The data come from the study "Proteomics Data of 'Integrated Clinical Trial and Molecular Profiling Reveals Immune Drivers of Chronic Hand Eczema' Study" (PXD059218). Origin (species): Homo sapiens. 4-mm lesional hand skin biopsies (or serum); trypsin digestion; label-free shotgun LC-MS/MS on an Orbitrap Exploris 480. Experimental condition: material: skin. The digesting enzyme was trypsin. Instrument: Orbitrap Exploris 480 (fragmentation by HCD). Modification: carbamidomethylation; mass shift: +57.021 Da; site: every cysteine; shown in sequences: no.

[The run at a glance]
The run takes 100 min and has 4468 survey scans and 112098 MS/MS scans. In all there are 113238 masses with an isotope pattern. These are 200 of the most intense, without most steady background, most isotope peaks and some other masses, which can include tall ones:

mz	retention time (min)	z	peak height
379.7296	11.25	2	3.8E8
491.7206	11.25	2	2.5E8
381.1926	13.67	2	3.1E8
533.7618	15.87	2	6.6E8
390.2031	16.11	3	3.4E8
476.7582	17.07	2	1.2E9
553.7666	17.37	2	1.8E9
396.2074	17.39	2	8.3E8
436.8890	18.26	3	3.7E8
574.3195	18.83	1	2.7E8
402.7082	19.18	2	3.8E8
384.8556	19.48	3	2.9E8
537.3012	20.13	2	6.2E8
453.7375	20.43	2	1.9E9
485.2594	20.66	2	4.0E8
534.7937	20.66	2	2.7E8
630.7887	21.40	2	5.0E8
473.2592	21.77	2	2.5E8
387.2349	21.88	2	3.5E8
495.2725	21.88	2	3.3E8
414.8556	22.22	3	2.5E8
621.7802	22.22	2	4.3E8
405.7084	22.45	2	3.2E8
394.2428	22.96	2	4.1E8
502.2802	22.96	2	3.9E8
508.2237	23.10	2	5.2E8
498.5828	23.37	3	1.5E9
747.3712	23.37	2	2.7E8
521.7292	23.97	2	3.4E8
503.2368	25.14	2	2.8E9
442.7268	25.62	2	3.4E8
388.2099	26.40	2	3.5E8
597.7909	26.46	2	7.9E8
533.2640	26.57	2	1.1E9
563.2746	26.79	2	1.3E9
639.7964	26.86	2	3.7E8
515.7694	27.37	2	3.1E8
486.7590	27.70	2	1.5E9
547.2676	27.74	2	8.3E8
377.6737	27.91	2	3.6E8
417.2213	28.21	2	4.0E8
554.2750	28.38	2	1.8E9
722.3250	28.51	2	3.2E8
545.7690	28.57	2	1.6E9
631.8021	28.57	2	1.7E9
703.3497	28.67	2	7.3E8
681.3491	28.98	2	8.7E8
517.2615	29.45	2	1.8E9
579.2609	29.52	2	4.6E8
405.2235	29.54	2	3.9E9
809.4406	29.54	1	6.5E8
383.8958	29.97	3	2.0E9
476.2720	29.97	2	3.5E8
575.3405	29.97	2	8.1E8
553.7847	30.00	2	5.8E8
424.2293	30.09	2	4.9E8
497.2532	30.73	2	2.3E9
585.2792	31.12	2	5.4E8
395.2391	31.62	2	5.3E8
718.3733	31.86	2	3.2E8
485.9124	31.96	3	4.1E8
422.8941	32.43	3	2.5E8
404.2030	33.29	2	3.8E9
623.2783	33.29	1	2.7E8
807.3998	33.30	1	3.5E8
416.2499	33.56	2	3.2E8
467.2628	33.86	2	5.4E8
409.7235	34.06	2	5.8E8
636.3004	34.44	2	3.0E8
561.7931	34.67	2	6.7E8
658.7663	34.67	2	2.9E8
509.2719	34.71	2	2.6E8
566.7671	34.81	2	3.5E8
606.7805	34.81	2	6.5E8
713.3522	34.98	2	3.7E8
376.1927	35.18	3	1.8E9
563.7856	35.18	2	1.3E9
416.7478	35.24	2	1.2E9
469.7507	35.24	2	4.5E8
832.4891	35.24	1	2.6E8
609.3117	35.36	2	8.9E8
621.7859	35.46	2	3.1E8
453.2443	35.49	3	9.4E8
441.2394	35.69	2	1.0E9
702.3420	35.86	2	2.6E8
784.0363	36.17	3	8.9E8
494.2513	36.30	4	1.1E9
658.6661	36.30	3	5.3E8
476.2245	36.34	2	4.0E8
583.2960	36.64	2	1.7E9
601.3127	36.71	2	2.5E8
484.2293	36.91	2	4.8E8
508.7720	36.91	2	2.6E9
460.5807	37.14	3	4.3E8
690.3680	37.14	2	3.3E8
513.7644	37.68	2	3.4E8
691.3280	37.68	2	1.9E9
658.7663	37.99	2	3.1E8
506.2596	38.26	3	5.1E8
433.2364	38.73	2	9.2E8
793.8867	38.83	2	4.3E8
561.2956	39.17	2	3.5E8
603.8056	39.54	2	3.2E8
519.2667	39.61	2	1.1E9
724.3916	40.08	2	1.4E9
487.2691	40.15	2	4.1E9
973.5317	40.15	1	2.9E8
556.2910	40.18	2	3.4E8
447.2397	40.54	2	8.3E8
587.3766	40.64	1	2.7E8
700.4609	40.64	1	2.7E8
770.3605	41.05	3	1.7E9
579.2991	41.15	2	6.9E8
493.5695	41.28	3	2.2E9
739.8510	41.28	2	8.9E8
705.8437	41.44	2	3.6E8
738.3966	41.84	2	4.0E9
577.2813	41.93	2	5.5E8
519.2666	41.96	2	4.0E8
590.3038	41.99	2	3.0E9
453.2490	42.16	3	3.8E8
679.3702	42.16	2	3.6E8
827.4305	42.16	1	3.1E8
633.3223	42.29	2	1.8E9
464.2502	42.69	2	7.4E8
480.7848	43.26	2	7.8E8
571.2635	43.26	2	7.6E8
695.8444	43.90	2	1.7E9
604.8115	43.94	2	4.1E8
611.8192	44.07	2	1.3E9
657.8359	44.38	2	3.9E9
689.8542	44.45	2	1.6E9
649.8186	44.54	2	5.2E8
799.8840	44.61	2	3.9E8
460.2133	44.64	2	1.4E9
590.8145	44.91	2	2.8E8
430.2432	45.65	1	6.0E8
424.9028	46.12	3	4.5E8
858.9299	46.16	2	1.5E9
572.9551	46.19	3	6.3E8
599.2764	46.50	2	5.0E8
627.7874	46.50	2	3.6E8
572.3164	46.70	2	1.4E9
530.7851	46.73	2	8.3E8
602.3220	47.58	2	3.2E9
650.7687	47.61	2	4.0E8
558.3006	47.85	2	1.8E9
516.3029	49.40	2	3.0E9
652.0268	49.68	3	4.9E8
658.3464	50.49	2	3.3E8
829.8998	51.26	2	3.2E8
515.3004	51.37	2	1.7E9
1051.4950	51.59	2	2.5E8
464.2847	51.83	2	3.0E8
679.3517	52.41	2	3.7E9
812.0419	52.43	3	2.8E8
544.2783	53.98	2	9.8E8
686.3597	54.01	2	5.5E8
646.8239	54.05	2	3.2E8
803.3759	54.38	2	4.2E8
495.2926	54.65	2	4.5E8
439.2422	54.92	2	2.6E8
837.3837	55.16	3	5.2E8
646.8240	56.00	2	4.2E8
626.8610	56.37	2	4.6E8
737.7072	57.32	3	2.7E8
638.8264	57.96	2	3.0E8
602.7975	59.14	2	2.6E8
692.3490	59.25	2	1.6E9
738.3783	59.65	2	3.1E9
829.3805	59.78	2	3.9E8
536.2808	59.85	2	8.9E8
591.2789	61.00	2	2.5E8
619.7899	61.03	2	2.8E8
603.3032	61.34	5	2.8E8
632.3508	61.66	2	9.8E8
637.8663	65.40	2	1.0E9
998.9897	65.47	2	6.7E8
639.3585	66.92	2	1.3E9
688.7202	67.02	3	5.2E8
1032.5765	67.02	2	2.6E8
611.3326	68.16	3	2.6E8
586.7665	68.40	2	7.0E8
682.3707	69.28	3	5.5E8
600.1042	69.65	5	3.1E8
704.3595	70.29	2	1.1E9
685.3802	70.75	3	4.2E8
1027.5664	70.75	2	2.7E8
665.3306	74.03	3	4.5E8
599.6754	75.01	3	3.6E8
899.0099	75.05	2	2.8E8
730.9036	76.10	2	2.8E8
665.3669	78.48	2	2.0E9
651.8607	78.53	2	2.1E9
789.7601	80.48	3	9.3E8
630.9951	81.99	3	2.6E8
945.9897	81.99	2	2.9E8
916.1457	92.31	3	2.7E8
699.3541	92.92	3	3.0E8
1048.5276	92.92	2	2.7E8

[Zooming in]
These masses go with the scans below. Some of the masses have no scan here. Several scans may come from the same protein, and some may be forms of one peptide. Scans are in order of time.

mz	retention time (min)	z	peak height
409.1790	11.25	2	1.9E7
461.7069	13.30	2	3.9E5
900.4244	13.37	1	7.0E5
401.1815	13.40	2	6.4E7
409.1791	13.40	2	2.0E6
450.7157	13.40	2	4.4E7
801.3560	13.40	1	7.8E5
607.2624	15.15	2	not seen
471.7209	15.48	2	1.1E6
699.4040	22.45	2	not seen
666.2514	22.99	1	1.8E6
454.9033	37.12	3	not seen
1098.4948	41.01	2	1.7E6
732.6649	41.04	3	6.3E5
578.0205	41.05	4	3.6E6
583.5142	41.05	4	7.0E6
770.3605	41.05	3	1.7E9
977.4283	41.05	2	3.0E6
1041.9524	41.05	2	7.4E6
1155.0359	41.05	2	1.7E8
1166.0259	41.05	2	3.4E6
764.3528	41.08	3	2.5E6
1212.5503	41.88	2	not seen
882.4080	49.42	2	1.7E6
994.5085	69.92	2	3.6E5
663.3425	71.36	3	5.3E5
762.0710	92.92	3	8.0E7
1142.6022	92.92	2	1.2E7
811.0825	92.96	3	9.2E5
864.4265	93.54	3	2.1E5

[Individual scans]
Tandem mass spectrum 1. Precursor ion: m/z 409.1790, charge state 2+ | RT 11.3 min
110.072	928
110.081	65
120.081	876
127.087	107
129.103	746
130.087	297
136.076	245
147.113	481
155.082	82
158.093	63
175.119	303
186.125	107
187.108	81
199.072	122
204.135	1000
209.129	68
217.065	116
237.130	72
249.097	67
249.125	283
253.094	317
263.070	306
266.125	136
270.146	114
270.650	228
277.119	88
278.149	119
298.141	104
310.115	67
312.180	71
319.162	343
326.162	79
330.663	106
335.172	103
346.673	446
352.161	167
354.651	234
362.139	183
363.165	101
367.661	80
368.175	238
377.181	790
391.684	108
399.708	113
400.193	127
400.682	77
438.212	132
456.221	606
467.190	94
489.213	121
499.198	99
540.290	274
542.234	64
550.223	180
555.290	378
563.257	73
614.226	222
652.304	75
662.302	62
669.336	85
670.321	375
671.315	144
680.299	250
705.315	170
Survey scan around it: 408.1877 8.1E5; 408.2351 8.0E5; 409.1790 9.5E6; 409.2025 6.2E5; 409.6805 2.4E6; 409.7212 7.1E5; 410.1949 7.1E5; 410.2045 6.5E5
Potential peptides: {"M(+15.99)DVHDGK": 0.99}
Explained peaks:
110.072: imm H
129.103: y1-18
130.087: y1-17
147.113: y1
186.125: y2-18
187.108: y2-17
199.072: b2-64
204.135: y2
263.070: b2
278.149: y5(2+)
298.141: b3-64
310.115: internal-HDG
319.162: y3
352.161: internal-DVH
362.139: b3
377.181: parent-64(2+)
438.212: y4-18
456.221: y4
467.190: internal-DVHD
499.198: b4
555.290: y5
614.226: b5
652.304: y6-18
670.321: y6

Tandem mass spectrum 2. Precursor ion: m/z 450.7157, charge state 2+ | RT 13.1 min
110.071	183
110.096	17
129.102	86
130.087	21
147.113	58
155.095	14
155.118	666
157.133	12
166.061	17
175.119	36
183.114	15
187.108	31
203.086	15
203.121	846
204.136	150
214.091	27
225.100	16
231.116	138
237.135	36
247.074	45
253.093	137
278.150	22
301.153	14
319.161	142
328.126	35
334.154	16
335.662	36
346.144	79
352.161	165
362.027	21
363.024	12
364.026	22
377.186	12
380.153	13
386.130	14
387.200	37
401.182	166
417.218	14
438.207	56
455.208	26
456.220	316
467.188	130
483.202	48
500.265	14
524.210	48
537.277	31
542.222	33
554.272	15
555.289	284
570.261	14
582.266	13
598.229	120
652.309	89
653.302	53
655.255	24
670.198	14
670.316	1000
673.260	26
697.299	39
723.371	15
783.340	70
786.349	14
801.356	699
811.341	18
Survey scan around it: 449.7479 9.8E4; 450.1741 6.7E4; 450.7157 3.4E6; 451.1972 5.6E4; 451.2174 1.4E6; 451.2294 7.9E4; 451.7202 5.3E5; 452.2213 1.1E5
Compared with scan 1, the neutral mass is about 83.07 Da heavier. Shared peaks include that scan's y1, y2, y3, y4, y5, y5(2+) and y6. Shifted by that mass: scan 1's b2 to 346.144 (b3 here), b4 to 582.266 (b5 here), b5 to 697.299 (b6 here).
Potential peptides: {"VMDVHDGK": 0.99}
Explained peaks:
110.071: imm H
129.102: y1-18
130.087: y1-17
147.113: y1
187.108: y2-17
203.121: a2
204.136: y2
225.100: internal-HD-28
231.116: b2
237.135: internal-VH
247.074: internal-MD
253.093: internal-HD
278.150: y5(2+)
301.153: y3-18
319.161: y3
335.662: y6(2+)
346.144: b3
352.161: internal-DVH
401.182: y7(2+)
438.207: y4-18
456.220: y4
467.188: internal-DVHD
483.202: internal-MDVH
537.277: y5-18
554.272: a5
555.289: y5
582.266: b5
652.309: y6-18
670.316: y6
697.299: b6
783.340: y7-18
801.356: y7

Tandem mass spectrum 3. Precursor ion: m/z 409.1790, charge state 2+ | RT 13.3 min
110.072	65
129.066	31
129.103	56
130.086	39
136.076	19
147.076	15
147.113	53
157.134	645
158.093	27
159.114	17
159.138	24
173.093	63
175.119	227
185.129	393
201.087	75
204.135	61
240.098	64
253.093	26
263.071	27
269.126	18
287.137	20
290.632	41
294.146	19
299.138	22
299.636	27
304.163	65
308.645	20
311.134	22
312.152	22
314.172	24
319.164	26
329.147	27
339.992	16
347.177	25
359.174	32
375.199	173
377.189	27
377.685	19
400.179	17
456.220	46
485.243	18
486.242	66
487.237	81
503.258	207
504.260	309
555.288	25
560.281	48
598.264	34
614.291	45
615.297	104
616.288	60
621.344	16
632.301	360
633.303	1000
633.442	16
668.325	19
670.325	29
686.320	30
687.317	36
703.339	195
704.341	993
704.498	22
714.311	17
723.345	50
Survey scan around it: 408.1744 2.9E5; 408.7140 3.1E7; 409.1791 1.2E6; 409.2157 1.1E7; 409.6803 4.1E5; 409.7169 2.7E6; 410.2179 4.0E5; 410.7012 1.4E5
Same precursor as scan 1, but 2 min later. The peaks in common include scan 1's b2, y1, y2, y3, y4, y5 and y6.
Potential peptides: {"M(+15.99)DVHDGK": 0.90}
Explained peaks:
110.072: imm H
129.103: y1-18
130.086: y1-17
147.113: y1
204.135: y2
263.071: b2
319.164: y3
400.179: parent-18(2+)
456.220: y4
555.288: y5
670.325: y6

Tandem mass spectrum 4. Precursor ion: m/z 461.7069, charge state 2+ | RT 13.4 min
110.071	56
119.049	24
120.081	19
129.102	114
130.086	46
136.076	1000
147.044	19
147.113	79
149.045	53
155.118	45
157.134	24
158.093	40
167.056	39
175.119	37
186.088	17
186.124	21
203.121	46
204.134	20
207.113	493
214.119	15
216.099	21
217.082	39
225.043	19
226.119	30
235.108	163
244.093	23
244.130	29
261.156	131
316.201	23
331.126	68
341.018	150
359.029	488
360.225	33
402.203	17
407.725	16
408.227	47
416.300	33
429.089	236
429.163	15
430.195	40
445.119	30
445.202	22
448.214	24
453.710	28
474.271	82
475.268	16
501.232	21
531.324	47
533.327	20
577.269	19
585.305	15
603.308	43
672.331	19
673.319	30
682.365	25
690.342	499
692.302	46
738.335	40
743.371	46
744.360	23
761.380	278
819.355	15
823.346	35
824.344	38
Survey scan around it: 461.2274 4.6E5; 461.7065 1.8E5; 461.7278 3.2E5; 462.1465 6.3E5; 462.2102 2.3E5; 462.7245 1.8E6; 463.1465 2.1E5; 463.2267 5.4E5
Potential peptides: {"VMDVHDGK with a sodium ion in place of a proton (+21.982 Da) (unlocalised)": 0.40}
Explained peaks:
110.071: imm H
129.102: y1-18
130.086: y1-17
147.113: y1
186.124: y2-18
203.121: a2
204.134: y2
577.269: y5
692.302: y6
823.346: y7

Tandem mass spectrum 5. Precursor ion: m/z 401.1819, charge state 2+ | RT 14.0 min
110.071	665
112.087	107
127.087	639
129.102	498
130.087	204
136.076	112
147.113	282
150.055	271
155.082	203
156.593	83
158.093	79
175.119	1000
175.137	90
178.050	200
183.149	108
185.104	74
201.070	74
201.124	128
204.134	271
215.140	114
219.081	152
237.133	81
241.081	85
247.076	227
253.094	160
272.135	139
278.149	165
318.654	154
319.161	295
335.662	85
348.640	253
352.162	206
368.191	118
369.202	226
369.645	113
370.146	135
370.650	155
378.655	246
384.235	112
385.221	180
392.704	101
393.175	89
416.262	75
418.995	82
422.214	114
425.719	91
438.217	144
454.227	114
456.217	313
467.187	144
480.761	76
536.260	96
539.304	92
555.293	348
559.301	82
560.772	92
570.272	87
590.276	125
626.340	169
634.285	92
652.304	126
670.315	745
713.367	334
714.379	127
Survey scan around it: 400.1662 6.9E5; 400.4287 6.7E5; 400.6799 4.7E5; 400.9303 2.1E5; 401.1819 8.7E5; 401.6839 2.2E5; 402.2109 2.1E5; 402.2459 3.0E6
Relative to scan 1, this peptide measures about 15.99 Da lighter. Recurring here: that scan's y1, y2, y3, y4, y5, y5(2+) and y6. Moved by the same mass: that scan's b2 to 247.076.
Potential peptides: {"MDVHDGK": 0.99}
Explained peaks:
110.071: imm H
129.102: y1-18
130.087: y1-17
147.113: y1
204.134: y2
219.081: a2
247.076: b2
278.149: y5(2+)
319.161: y3
335.662: y6(2+)
352.162: internal-DVH
456.217: y4
467.187: internal-DVHD
555.293: y5
652.304: y6-18
670.315: y6

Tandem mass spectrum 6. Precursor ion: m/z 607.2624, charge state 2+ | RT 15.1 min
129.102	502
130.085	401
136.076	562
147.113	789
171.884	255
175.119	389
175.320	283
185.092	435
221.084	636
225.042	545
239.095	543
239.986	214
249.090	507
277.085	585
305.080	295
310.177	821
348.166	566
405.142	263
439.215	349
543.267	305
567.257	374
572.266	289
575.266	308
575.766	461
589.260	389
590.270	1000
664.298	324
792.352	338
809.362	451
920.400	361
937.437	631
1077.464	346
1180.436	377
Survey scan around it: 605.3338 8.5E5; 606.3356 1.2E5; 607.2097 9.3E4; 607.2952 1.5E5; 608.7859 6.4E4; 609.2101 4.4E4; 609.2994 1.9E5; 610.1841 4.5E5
Potential peptides: {"M(+15.99)EQQNQEYK": 0.99}
Explained peaks:
129.102: y1-18
130.085: y1-17
136.076: imm Y
147.113: y1
249.090: a2
277.085: b2
310.177: y2
405.142: b3
439.215: y3
664.298: y5-17
792.352: y6-17
920.400: y7-17
937.437: y7

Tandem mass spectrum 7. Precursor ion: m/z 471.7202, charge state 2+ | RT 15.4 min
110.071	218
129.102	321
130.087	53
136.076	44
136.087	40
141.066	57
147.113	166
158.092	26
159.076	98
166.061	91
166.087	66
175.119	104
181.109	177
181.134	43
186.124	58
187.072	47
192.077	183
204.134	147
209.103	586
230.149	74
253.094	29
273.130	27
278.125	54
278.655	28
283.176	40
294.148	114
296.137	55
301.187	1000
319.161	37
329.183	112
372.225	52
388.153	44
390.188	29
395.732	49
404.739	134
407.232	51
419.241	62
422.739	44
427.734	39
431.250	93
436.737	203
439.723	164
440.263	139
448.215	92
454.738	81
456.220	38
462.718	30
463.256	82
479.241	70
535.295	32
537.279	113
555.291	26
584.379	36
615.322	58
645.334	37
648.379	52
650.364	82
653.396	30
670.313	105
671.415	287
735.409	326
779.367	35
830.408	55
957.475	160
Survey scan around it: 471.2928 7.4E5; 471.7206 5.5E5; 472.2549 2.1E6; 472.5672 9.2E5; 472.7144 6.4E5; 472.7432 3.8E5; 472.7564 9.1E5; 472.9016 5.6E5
Potential peptides: {"(+26.02)-VM(+15.99)DVHDGK": 0.40}
Explained peaks:
110.071: imm H
129.102: y1-18
130.087: y1-17
147.113: y1
186.124: y2-18
204.134: y2
273.130: b2
319.161: y3
388.153: b3
439.723: parent-64(2+)
456.220: y4
462.718: parent-18(2+)
537.279: y5-18
555.291: y5
670.313: y6

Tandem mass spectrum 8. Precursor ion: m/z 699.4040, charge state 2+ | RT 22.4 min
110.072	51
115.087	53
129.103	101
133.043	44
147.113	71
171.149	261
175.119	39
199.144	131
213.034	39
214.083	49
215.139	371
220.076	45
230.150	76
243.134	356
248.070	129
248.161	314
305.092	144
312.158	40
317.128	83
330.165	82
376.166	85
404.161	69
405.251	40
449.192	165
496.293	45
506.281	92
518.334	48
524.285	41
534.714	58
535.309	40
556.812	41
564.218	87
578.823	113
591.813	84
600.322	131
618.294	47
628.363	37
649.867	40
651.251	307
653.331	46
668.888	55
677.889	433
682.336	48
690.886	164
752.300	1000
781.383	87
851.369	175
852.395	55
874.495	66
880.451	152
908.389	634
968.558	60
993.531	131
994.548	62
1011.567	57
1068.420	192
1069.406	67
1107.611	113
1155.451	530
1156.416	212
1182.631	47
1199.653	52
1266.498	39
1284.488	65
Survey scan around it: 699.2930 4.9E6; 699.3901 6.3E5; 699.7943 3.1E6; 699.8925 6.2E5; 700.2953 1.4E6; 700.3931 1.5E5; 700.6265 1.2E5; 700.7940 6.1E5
Potential peptides: {"VVSTHEQ(+0.98)VLRTK": 0.90}
Explained peaks:
110.072: imm H
129.103: y1-18
147.113: y1
171.149: a2
199.144: b2
230.150: y2-18
248.161: y2
506.281: y8(2+)
524.285: b5
556.812: y9(2+)
591.813: y10-17(2+)
600.322: y10(2+)
649.867: y11(2+)
653.331: b6
690.886: parent-17(2+)
874.495: y7
993.531: y8-18
994.548: y8-17
1011.567: y8
1182.631: y10-17
1199.653: y10

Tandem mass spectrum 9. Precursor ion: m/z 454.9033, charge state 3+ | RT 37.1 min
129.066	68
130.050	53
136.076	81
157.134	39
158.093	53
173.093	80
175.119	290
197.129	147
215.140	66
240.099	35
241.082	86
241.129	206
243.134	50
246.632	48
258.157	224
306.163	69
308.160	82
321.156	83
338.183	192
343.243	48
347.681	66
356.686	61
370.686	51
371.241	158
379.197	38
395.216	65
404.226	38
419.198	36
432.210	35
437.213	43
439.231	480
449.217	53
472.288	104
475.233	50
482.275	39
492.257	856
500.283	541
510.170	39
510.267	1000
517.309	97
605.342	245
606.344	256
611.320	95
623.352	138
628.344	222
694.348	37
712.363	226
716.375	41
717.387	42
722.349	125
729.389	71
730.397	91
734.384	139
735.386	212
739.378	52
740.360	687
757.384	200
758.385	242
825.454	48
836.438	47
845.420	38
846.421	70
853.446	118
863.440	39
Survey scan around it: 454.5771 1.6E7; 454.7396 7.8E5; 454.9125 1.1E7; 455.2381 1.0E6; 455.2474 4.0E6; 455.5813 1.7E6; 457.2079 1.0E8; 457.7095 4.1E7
Potential peptides: unidentified

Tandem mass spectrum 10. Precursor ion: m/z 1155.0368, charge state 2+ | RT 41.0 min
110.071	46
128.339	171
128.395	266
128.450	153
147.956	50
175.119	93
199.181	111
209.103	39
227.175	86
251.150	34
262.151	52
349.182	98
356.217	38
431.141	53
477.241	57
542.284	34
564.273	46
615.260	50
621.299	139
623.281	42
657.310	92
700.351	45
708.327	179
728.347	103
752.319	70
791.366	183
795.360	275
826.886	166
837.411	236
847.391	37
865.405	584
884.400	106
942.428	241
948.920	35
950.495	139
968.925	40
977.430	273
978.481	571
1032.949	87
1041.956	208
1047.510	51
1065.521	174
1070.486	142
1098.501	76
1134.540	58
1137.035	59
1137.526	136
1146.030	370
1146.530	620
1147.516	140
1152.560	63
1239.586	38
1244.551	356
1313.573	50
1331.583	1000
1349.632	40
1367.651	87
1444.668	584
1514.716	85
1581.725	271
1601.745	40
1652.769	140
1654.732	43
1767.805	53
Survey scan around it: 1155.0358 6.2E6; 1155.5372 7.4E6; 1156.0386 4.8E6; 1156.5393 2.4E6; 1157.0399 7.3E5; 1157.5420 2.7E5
Potential peptides: {"LLEGEDAHLSSSQFSSGSQSSR": 0.99}
Explained peaks:
110.071: imm H
175.119: y1
199.181: a2
209.103: internal-AH
227.175: b2
251.150: internal-HL
262.151: y2
349.182: y3
356.217: b3
431.141: internal-EGED
477.241: y4
542.284: b5
564.273: y5
621.299: y6
657.310: b6
700.351: a7
708.327: y7
728.347: b7
791.366: y15(2+)
795.360: y8
826.886: y16(2+)
837.411: a8
847.391: b8-18
865.405: b8
884.400: y17(2+)
942.428: y9
948.920: y18(2+)
950.495: a9
968.925: y19-17(2+)
977.430: y19(2+)
978.481: b9
1032.949: y20-18(2+)
1041.956: y20(2+)
1047.510: b10-18
1065.521: b10
1070.486: y10
1098.501: y21(2+)
1134.540: b11-18
1146.030: parent-18(2+)
1146.530: parent-17(2+)
1152.560: b11
1239.586: b12
1244.551: y12
1313.573: y13-18
1331.583: y13
1349.632: b13-18
1367.651: b13
1444.668: y14
1514.716: b14
1581.725: y15
1601.745: b15
1652.769: y16
1767.805: y17

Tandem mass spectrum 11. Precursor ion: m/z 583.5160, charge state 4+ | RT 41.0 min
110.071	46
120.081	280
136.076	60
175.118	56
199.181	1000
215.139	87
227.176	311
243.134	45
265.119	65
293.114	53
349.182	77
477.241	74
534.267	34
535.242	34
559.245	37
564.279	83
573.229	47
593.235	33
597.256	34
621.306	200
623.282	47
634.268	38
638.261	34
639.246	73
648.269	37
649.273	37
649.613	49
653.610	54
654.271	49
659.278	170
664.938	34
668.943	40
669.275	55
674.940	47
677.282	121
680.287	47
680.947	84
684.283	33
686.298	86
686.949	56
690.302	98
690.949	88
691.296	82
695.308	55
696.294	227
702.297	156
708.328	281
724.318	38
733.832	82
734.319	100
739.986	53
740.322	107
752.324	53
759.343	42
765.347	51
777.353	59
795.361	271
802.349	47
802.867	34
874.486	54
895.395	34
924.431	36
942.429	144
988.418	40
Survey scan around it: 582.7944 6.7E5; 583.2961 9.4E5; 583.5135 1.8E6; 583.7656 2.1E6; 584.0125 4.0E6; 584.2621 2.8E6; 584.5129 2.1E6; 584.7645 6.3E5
Potential peptides: unidentified

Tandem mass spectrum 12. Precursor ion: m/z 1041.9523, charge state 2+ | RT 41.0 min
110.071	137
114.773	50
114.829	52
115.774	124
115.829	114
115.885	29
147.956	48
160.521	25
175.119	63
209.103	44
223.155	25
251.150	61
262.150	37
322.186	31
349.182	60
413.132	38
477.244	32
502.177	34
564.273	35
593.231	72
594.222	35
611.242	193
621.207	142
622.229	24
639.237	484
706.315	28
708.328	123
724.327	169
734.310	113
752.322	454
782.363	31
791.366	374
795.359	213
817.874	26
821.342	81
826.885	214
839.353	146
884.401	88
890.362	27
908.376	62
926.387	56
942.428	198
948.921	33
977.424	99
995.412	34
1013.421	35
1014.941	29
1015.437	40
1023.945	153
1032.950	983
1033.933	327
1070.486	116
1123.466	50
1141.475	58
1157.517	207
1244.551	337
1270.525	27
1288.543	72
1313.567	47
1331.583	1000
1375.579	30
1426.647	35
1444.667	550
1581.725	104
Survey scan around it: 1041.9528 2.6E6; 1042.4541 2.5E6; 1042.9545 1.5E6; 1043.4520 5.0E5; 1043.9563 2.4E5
Relative to scan 10, the neutral mass is about 226.17 Da lighter. The two peak together, so the shorter may have broken off the longer in the ion source. The peaks in common include that scan's y13, y14, y15, y15(2+), y16(2+), y17(2+), y18(2+) and y19(2+). Shifted by that mass: scan 10's b7 to 502.177 (b5 here), b8 to 639.237 (b6 here), b9 to 752.322 (b7 here), b10 to 839.353 (b8 here), b11 to 926.387 (b9 here).
Potential peptides: {"EGEDAHLSSSQFSSGSQSSR": 0.99}
Explained peaks:
110.071: imm H
175.119: y1
209.103: internal-AH
223.155: internal-HL-28
251.150: internal-HL
262.150: y2
322.186: internal-AHL
349.182: y3
413.132: b4-18
477.244: y4
502.177: b5
564.273: y5
611.242: a6
639.237: b6
708.328: y7
724.327: a7
734.310: b7-18
752.322: b7
782.363: y15-18(2+)
791.366: y15(2+)
795.359: y8
817.874: y16-18(2+)
821.342: b8-18
826.885: y16(2+)
839.353: b8
884.401: y17(2+)
908.376: b9-18
926.387: b9
942.428: y9
948.921: y18(2+)
977.424: y19(2+)
995.412: b10-18
1013.421: b10
1032.950: parent-18(2+)
1070.486: y10
1123.466: b11-18
1141.475: b11
1157.517: y11
1244.551: y12
1270.525: b12-18
1288.543: b12
1313.567: y13-18
1331.583: y13
1375.579: b13
1426.647: y14-18
1444.667: y14
1581.725: y15

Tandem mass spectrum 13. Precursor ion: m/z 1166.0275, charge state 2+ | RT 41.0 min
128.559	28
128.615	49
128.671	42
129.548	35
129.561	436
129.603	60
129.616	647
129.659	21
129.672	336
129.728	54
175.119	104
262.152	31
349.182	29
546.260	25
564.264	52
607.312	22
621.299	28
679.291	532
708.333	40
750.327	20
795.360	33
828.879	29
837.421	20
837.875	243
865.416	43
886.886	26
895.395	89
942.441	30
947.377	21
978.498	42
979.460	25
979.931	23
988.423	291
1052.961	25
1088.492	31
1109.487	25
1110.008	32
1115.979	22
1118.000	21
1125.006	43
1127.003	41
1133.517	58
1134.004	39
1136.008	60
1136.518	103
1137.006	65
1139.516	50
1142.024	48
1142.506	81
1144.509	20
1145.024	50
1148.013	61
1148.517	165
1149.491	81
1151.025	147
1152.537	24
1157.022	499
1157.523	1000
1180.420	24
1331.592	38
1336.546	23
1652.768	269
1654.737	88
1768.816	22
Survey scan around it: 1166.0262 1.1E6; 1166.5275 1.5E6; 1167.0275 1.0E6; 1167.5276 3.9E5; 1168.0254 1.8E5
Potential peptides: none found

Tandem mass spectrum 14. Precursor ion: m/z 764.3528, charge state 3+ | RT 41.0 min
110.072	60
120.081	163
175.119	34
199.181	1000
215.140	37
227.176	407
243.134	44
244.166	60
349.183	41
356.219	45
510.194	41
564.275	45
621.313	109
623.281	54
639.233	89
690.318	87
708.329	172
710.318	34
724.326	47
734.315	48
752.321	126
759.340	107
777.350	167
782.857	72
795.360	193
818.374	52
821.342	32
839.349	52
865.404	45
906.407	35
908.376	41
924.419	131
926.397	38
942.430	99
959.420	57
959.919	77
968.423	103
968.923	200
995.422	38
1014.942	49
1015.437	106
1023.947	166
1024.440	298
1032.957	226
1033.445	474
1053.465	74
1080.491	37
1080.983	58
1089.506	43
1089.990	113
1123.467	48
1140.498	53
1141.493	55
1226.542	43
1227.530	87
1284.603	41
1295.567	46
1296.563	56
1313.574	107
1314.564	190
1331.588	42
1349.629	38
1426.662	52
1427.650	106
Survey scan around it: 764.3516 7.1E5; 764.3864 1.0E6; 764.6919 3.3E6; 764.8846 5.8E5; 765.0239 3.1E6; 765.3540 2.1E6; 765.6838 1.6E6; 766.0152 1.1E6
Potential peptides: unidentified

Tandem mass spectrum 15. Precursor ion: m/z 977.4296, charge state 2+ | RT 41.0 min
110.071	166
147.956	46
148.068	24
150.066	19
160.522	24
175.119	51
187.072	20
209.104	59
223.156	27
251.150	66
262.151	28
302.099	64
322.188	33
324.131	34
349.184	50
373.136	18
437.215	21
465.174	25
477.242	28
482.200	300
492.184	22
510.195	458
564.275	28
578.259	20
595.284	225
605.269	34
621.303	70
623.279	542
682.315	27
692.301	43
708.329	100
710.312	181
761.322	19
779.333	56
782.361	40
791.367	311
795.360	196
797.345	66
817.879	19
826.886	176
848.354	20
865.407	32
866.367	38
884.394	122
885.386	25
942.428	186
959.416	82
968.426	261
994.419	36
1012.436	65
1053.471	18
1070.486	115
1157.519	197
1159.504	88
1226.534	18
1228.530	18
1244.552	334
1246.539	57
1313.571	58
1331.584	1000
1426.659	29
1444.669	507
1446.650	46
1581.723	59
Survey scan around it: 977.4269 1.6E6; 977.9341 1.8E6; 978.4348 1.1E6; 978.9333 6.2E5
Against scan 12, the neutral mass is about 129.05 Da lighter. The two peak together, so the shorter may have broken off the longer in the ion source. Recurring here: scan 12's y11, y12, y13, y14, y15, y15(2+), y16(2+) and y17(2+). Moved by the same mass: scan 12's b5 to 373.136 (b4 here), b6 to 510.195 (b5 here), b7 to 623.279 (b6 here), b8 to 710.312 (b7 here), b9 to 797.345 (b8 here).
Potential peptides: {"GEDAHLSSSQFSSGSQSSR": 0.99}
Explained peaks:
110.071: imm H
175.119: y1
187.072: b2
209.104: internal-AH
223.156: internal-HL-28
251.150: internal-HL
262.151: y2
302.099: b3
322.188: internal-AHL
324.131: internal-DAH
349.184: y3
373.136: b4
437.215: internal-DAHL
477.242: y4
482.200: a5
492.184: b5-18
510.195: b5
564.275: y5
595.284: a6
605.269: b6-18
623.279: b6
682.315: a7
692.301: b7-18
708.329: y7
710.312: b7
779.333: b8-18
782.361: y15-18(2+)
791.367: y15(2+)
795.360: y8
797.345: b8
817.879: y16-18(2+)
826.886: y16(2+)
866.367: b9-18
884.394: y17(2+)
942.428: y9
968.426: parent-18(2+)
994.419: b10-18
1012.436: b10
1053.471: y10-17
1070.486: y10
1157.519: y11
1159.504: b11
1226.534: y12-18
1228.530: b12-18
1244.552: y12
1246.539: b12
1313.571: y13-18
1331.584: y13
1426.659: y14-18
1444.669: y14
1581.723: y15

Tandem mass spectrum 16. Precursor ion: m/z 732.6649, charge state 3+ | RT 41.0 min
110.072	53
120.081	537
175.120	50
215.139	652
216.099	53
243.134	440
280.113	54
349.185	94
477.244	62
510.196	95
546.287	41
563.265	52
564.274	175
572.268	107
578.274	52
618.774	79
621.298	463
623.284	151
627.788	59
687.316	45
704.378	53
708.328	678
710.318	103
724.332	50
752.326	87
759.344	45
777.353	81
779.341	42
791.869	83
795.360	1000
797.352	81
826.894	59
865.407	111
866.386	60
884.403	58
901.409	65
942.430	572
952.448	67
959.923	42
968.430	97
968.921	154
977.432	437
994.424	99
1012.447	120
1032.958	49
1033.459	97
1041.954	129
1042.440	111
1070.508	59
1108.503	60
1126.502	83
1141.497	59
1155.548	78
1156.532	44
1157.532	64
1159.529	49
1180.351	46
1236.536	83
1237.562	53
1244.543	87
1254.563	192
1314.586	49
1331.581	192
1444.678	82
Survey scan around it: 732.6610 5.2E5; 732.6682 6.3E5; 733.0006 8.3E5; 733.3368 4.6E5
Compared with scan 12, this peptide measures about 113.08 Da heavier. Recurring here: that scan's y9, y11, y12, y13, y14, y16(2+), y17(2+) and y19(2+). Shifted by that mass: scan 12's b6 to 752.326 (b7 here), b7 to 865.407 (b8 here), b8 to 952.448 (b9 here), b10 to 1126.502 (b11 here), b11 to 1254.563 (b12 here).
Potential peptides: {"LEGEDAHLSSSQFSSGSQSSR": 0.99}
Explained peaks:
110.072: imm H
120.081: imm F
175.120: y1
215.139: a2
216.099: internal-SQ
243.134: b2
349.185: y3
477.244: y4
564.274: y5
618.774: b12-18(2+)
621.298: y6
627.788: b12(2+)
708.328: y7
724.332: a7
752.326: b7
777.353: y8-18
779.341: b15-18(2+)
795.360: y8
826.894: y16(2+)
865.407: b8
884.403: y17(2+)
942.430: y9
952.448: b9
968.430: y19-18(2+)
968.921: y19-17(2+)
977.432: y19(2+)
1032.958: y20-18(2+)
1033.459: y20-18(2+) M+1
1041.954: y20(2+)
1108.503: b11-18
1126.502: b11
1157.532: y11
1236.536: b12-18
1244.543: y12
1254.563: b12
1331.581: y13
1444.678: y14

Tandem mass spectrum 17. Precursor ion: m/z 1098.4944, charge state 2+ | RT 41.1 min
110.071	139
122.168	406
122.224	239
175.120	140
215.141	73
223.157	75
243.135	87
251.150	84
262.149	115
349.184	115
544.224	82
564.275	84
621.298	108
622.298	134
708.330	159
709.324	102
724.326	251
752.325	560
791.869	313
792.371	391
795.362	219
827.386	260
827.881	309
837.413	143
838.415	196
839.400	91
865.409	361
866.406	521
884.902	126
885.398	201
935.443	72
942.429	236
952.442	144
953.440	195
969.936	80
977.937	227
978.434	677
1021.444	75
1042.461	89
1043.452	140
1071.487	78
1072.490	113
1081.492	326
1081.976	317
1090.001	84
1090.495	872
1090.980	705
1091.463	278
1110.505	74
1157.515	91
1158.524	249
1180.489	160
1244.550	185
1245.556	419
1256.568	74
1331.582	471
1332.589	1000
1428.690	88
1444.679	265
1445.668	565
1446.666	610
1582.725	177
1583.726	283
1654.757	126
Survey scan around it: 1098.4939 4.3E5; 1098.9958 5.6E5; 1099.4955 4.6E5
The same neutral mass as scan 16, at another charge and at about the same time. Shared peaks include that scan's y6, y7, y8, y9, y11, y12, y13 and y14.
Potential peptides: {"LEGEDAHLSSSQFSSGSQSSR": 0.99}
Explained peaks:
110.071: imm H
175.120: y1
215.141: a2
243.135: b2
262.149: y2
349.184: y3
544.224: b5
564.275: y5
621.298: y6
708.330: y7
724.326: a7
752.325: b7
795.362: y8
837.413: a8
865.409: b8
942.429: y9
952.442: b9
1157.515: y11
1244.550: y12
1331.582: y13
1444.679: y14

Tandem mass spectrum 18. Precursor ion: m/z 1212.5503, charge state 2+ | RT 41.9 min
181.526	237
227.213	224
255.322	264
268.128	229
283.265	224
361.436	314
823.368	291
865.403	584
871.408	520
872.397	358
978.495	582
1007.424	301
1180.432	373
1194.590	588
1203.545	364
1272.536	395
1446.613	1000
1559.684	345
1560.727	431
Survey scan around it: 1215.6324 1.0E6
Compared with scan 10, this peptide measures about 115.03 Da heavier. The peaks in common include scan 10's b8 and b9. Moved by the same mass: scan 10's y7 to 823.368 (y8 here), y13 to 1446.613 (y14 here), y14 to 1559.684 (y15 here).
Potential peptides: {"LLEGEDAHLSSSQFSSGSQSSRD": 0.60}
Explained peaks:
823.368: y8
865.403: b8
978.495: b9
1203.545: parent-18(2+)
1272.536: y12
1446.613: y14
1559.684: y15

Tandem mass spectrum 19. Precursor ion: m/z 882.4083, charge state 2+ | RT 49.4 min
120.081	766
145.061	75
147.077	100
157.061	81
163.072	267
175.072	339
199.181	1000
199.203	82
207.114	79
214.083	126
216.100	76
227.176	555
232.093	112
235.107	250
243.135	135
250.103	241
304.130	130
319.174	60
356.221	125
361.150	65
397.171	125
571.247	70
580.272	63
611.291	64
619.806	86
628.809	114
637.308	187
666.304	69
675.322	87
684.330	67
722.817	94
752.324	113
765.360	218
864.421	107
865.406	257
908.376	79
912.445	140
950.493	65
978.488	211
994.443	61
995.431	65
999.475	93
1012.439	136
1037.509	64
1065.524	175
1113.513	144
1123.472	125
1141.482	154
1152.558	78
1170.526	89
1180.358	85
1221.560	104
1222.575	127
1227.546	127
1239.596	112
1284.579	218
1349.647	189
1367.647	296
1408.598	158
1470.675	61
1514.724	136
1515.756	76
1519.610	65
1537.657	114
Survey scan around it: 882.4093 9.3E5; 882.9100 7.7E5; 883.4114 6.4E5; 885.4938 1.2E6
Relative to scan 10, the neutral mass is about 545.26 Da lighter. The peaks in common include scan 10's b3, b8, b9, b10, b11, b12, b13 and b14. Moved by the same mass: scan 10's y7 to 163.072 (y2 here), y8 to 250.103 (y3 here), y9 to 397.171 (y4 here).
Potential peptides: {"LLEGEDAHLSSSQFSSG": 0.99}
Explained peaks:
120.081: imm F
145.061: y2-18
147.077: internal-SS-28
157.061: internal-SS-18
163.072: y2
175.072: internal-SS
199.181: a2
207.114: internal-FS-28
216.100: internal-SQ
227.176: b2
232.093: y3-18
235.107: internal-FS
243.135: internal-LE
250.103: y3
356.221: b3
397.171: y4
611.291: b12-18(2+)
675.322: b13-18(2+)
684.330: b13(2+)
865.406: b8
950.493: a9
978.488: b9
1065.524: b10
1152.558: b11
1221.560: b12-18
1239.596: b12
1349.647: b13-18
1367.647: b13
1408.598: y14
1514.724: b14
1519.610: y15-18
1537.657: y15

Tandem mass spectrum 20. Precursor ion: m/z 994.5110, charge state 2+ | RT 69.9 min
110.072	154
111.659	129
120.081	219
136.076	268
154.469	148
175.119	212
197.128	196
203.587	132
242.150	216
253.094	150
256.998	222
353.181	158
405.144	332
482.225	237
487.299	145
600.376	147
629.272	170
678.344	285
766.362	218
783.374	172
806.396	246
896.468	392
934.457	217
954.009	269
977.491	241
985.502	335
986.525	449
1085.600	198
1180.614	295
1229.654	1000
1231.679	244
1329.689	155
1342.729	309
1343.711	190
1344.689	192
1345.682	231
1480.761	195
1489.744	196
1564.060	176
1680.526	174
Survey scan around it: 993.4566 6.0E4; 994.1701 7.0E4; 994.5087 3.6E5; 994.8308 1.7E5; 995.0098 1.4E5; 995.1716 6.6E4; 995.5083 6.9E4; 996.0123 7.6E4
Potential peptides: {"QIQEM(+15.99)IGSVEEQLAQLR": 0.99}
Explained peaks:
175.119: y1
242.150: b2
353.181: b3-17
405.144: internal-QEM(+15.99)
482.225: b4-17
487.299: y4
600.376: y5
629.272: b5-17
985.502: parent-18(2+)
986.525: y8
1085.600: y9
1229.654: y11
1342.729: y12
1489.744: y13

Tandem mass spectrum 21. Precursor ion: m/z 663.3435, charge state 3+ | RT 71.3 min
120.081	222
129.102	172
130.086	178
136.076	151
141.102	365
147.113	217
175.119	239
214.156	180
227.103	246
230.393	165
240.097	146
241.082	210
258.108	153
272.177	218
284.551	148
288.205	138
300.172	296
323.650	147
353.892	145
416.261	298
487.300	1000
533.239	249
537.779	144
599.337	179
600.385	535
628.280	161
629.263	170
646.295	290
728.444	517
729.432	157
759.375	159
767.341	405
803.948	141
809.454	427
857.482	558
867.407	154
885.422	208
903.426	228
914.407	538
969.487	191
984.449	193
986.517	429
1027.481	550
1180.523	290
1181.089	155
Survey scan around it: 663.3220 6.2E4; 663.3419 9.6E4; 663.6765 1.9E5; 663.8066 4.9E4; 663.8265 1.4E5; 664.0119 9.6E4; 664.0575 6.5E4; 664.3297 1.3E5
Same neutral mass as scan 20, in a different charge state. Shared peaks include scan 20's y1, y4, y5 and y8.
Potential peptides: {"QIQEM(+15.99)IGSVEEQLAQLR": 0.99}
Explained peaks:
175.119: y1
214.156: a2
240.097: internal-QE-18
258.108: internal-QE
288.205: y2
416.261: y3
487.300: y4
600.385: y5
628.280: b5-18
629.263: b5-17
646.295: b5
728.444: y6
759.375: b6
857.482: y7
885.422: b8-18
903.426: b8
986.517: y8

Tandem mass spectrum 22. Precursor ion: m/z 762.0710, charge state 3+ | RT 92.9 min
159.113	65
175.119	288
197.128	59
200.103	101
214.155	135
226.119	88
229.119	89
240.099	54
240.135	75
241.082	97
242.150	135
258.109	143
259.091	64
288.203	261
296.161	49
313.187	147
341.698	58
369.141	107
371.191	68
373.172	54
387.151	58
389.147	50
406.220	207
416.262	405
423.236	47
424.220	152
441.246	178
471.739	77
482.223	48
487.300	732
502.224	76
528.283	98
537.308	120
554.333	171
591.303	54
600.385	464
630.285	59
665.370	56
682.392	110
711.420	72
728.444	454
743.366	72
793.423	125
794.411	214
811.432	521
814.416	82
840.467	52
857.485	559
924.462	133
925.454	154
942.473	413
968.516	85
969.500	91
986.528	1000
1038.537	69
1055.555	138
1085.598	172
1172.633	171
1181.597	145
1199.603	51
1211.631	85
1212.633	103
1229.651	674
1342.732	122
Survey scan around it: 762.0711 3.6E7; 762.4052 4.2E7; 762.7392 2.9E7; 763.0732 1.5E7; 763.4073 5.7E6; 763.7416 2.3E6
Compared with scan 21, this peptide measures about 296.18 Da heavier. The peaks in common include that scan's y1, y2, y3, y4, y5, y6, y7 and y8. Moved by the same mass: that scan's b5 to 942.473 (b8 here), b6 to 1055.555 (b9 here), b8 to 1199.603 (b11 here).
Potential peptides: {"QLAQIQEMIGSVEEQLAQLR": 0.99}
Explained peaks:
175.119: y1
200.103: internal-AQ
214.155: a2
229.119: internal-VE
240.099: internal-QE-18
241.082: internal-EE-18
242.150: b2
258.109: internal-QE
259.091: internal-EE
288.203: y2
296.161: b3-17
313.187: b3
369.141: internal-EEQ-18
371.191: internal-IQE
373.172: internal-GSVE
387.151: internal-EEQ
389.147: internal-QEM
416.262: y3
423.236: b4-18
424.220: b4-17
441.246: b4
487.300: y4
537.308: b5-17
554.333: b5
600.385: y5
665.370: b6-17
682.392: b6
711.420: y6-17
728.444: y6
793.423: b7-18
794.411: b7-17
811.432: b7
857.485: y7
924.462: b8-18
925.454: b8-17
942.473: b8
968.516: y8-18
969.500: y8-17
986.528: y8
1038.537: b9-17
1055.555: b9
1085.598: y9
1172.633: y10
1181.597: b11-18
1199.603: b11
1211.631: y11-18
1212.633: y11-17
1229.651: y11
1342.732: y12

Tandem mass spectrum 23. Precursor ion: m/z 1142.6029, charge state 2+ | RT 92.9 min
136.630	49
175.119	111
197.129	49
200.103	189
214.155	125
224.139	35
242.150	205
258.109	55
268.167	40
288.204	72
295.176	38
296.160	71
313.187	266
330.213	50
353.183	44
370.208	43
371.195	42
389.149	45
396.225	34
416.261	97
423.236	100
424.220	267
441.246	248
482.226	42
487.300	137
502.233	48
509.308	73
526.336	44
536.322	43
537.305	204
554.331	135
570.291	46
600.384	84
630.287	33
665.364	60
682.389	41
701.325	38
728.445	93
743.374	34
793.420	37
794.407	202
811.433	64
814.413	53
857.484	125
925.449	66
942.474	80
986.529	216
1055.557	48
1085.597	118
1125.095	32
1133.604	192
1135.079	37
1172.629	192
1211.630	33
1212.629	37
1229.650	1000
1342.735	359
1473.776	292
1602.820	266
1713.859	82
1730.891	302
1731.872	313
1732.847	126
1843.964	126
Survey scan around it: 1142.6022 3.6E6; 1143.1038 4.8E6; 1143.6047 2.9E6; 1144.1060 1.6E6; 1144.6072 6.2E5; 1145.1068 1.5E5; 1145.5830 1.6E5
Same neutral mass as scan 22, at another charge and at about the same time. Shared peaks include that scan's y5, y6, y7, y8, y9, y10, y11 and y12.
Potential peptides: {"QLAQIQEMIGSVEEQLAQLR": 0.99}
Explained peaks:
175.119: y1
200.103: internal-AQ
214.155: a2
224.139: b2-18
242.150: b2
258.109: internal-QE
288.204: y2
295.176: b3-18
296.160: b3-17
313.187: b3
353.183: internal-IQE-18
370.208: internal-QIQ
371.195: internal-IQE
389.149: internal-QEM
416.261: y3
423.236: b4-18
424.220: b4-17
441.246: b4
487.300: y4
502.233: internal-IQEM
526.336: a5
536.322: b5-18
537.305: b5-17
554.331: b5
600.384: y5
665.364: b6-17
682.389: b6
728.445: y6
793.420: b7-18
794.407: b7-17
811.433: b7
857.484: y7
925.449: b8-17
942.474: b8
986.529: y8
1055.557: b9
1085.597: y9
1133.604: parent-18(2+)
1172.629: y10
1211.630: y11-18
1212.629: y11-17
1229.650: y11
1342.735: y12
1473.776: y13
1602.820: y14
1713.859: y15-17
1730.891: y15
1843.964: y16

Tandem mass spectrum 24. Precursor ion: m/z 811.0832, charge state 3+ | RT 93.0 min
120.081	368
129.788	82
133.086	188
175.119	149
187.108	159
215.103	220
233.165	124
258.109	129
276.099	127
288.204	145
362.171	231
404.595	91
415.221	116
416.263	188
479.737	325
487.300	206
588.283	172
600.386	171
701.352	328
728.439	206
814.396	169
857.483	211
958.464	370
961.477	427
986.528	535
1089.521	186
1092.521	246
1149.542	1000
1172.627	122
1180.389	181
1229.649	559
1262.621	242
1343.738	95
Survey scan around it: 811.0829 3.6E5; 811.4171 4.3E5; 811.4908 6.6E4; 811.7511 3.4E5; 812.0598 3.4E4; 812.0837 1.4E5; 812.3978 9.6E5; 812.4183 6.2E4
Compared with scan 21, the neutral mass is about 443.22 Da heavier. Shared peaks include scan 21's y1, y2, y3, y4, y5, y6, y7 and y8. Shifted by that mass: scan 21's b5 to 1089.521 (b9 here).
Potential peptides: {"M(+15.99)QLAQIQEMIGSVEEQLAQLR": 0.99}
Explained peaks:
175.119: y1
187.108: internal-SV
258.109: internal-QE
276.099: b2
288.204: y2
416.263: y3
487.300: y4
588.283: b5
600.386: y5
728.439: y6
857.483: y7
958.464: b8
986.528: y8
1089.521: b9
1172.627: y10
1229.649: y11

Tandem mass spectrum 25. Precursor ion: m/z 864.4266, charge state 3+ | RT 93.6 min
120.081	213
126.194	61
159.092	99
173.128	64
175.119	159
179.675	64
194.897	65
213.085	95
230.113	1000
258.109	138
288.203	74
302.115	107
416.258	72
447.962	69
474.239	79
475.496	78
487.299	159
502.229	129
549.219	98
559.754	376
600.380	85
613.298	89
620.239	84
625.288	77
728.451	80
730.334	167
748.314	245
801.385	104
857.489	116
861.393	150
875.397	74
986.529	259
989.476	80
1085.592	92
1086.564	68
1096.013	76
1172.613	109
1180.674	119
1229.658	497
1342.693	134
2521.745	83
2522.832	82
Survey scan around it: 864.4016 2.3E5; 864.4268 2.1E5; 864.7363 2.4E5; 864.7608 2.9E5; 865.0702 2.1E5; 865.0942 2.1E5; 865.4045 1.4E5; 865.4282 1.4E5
Against scan 24, the neutral mass is about 160.03 Da heavier. Shared peaks include scan 24's y3, y4, y5, y6, y7, y8, y10 and y11. Shifted by that mass: scan 24's b5 to 748.314 (b6 here).
Potential peptides: {"CM(+15.99)QLAQIQEMIGSVEEQLAQLR": 0.99}
Explained peaks:
175.119: y1
288.203: y2
416.258: y3
487.299: y4
549.219: b4
600.380: y5
728.451: y6
748.314: b6
857.489: y7
861.393: b7
986.529: y8
1085.592: y9
1172.613: y10
1229.658: y11

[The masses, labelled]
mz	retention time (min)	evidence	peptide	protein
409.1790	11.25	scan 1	M(+15.99)DVHDGK	KRT14 (or a close relative)
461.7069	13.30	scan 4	VMDVHDGK and a sodium ion in place of a proton (+21.982 Da), position not fixed by the fragments (only a guess)	KRT14 (or a close relative), if the peptide is right
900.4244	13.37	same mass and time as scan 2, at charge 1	VMDVHDGK	KRT14 (or a close relative)
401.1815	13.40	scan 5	MDVHDGK	KRT14 (or a close relative)
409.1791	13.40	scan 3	M(+15.99)DVHDGK	KRT14 (or a close relative)
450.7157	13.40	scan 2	VMDVHDGK	KRT14 (or a close relative)
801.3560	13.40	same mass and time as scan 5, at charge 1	MDVHDGK	KRT14 (or a close relative)
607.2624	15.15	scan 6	M(+15.99)EQQNQEYK	KRT14 (or a close relative)
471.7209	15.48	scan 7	(+26.02)-VM(+15.99)DVHDGK (only a guess)	KRT14 (or a close relative), if the peptide is right
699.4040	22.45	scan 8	VVSTHEQ(+0.98)VLRTK	KRT14 (or a close relative)
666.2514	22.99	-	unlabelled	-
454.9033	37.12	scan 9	unlabelled	-
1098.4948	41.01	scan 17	LEGEDAHLSSSQFSSGSQSSR	KRT14 (or a close relative)
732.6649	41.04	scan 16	LEGEDAHLSSSQFSSGSQSSR	KRT14 (or a close relative)
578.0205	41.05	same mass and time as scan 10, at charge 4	LLEGEDAHLSSSQFSSGSQSSR	KRT14 (or a close relative)
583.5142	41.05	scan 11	unlabelled	-
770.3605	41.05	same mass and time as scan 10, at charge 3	LLEGEDAHLSSSQFSSGSQSSR	KRT14 (or a close relative)
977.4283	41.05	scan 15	GEDAHLSSSQFSSGSQSSR	KRT14 (or a close relative)
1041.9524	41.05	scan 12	EGEDAHLSSSQFSSGSQSSR	KRT14 (or a close relative)
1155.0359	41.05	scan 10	LLEGEDAHLSSSQFSSGSQSSR	KRT14 (or a close relative)
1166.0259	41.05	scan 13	unlabelled	-
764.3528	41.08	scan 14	unlabelled	-
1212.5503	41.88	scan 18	LLEGEDAHLSSSQFSSGSQSSRD (uncertain)	KRT14 (or a close relative), if the peptide is right
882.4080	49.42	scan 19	LLEGEDAHLSSSQFSSG	KRT14 (or a close relative)
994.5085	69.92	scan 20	QIQEM(+15.99)IGSVEEQLAQLR	KRT14 (or a close relative)
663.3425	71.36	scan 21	QIQEM(+15.99)IGSVEEQLAQLR	KRT14 (or a close relative)
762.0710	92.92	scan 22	QLAQIQEMIGSVEEQLAQLR	KRT14 (or a close relative)
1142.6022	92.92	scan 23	QLAQIQEMIGSVEEQLAQLR	KRT14 (or a close relative)
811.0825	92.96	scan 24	M(+15.99)QLAQIQEMIGSVEEQLAQLR	KRT14 (or a close relative)
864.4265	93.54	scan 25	CM(+15.99)QLAQIQEMIGSVEEQLAQLR	KRT14 (or a close relative)

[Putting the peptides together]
- Scans 1, 2, 3, 5, 6, 8, 10, 12, 15, 16, 17, 19, 20, 21, 22, 23, 24 and 25: 13 peptides of Keratin, type I cytoskeletal 14 (KRT14, P02533). These scans cover residues 367-388, 391-399, 418-439 and 452-471 of its 472 residues. 1 of the peptides could also come from a close relative. Scans 4, 7 and 18 may belong here too.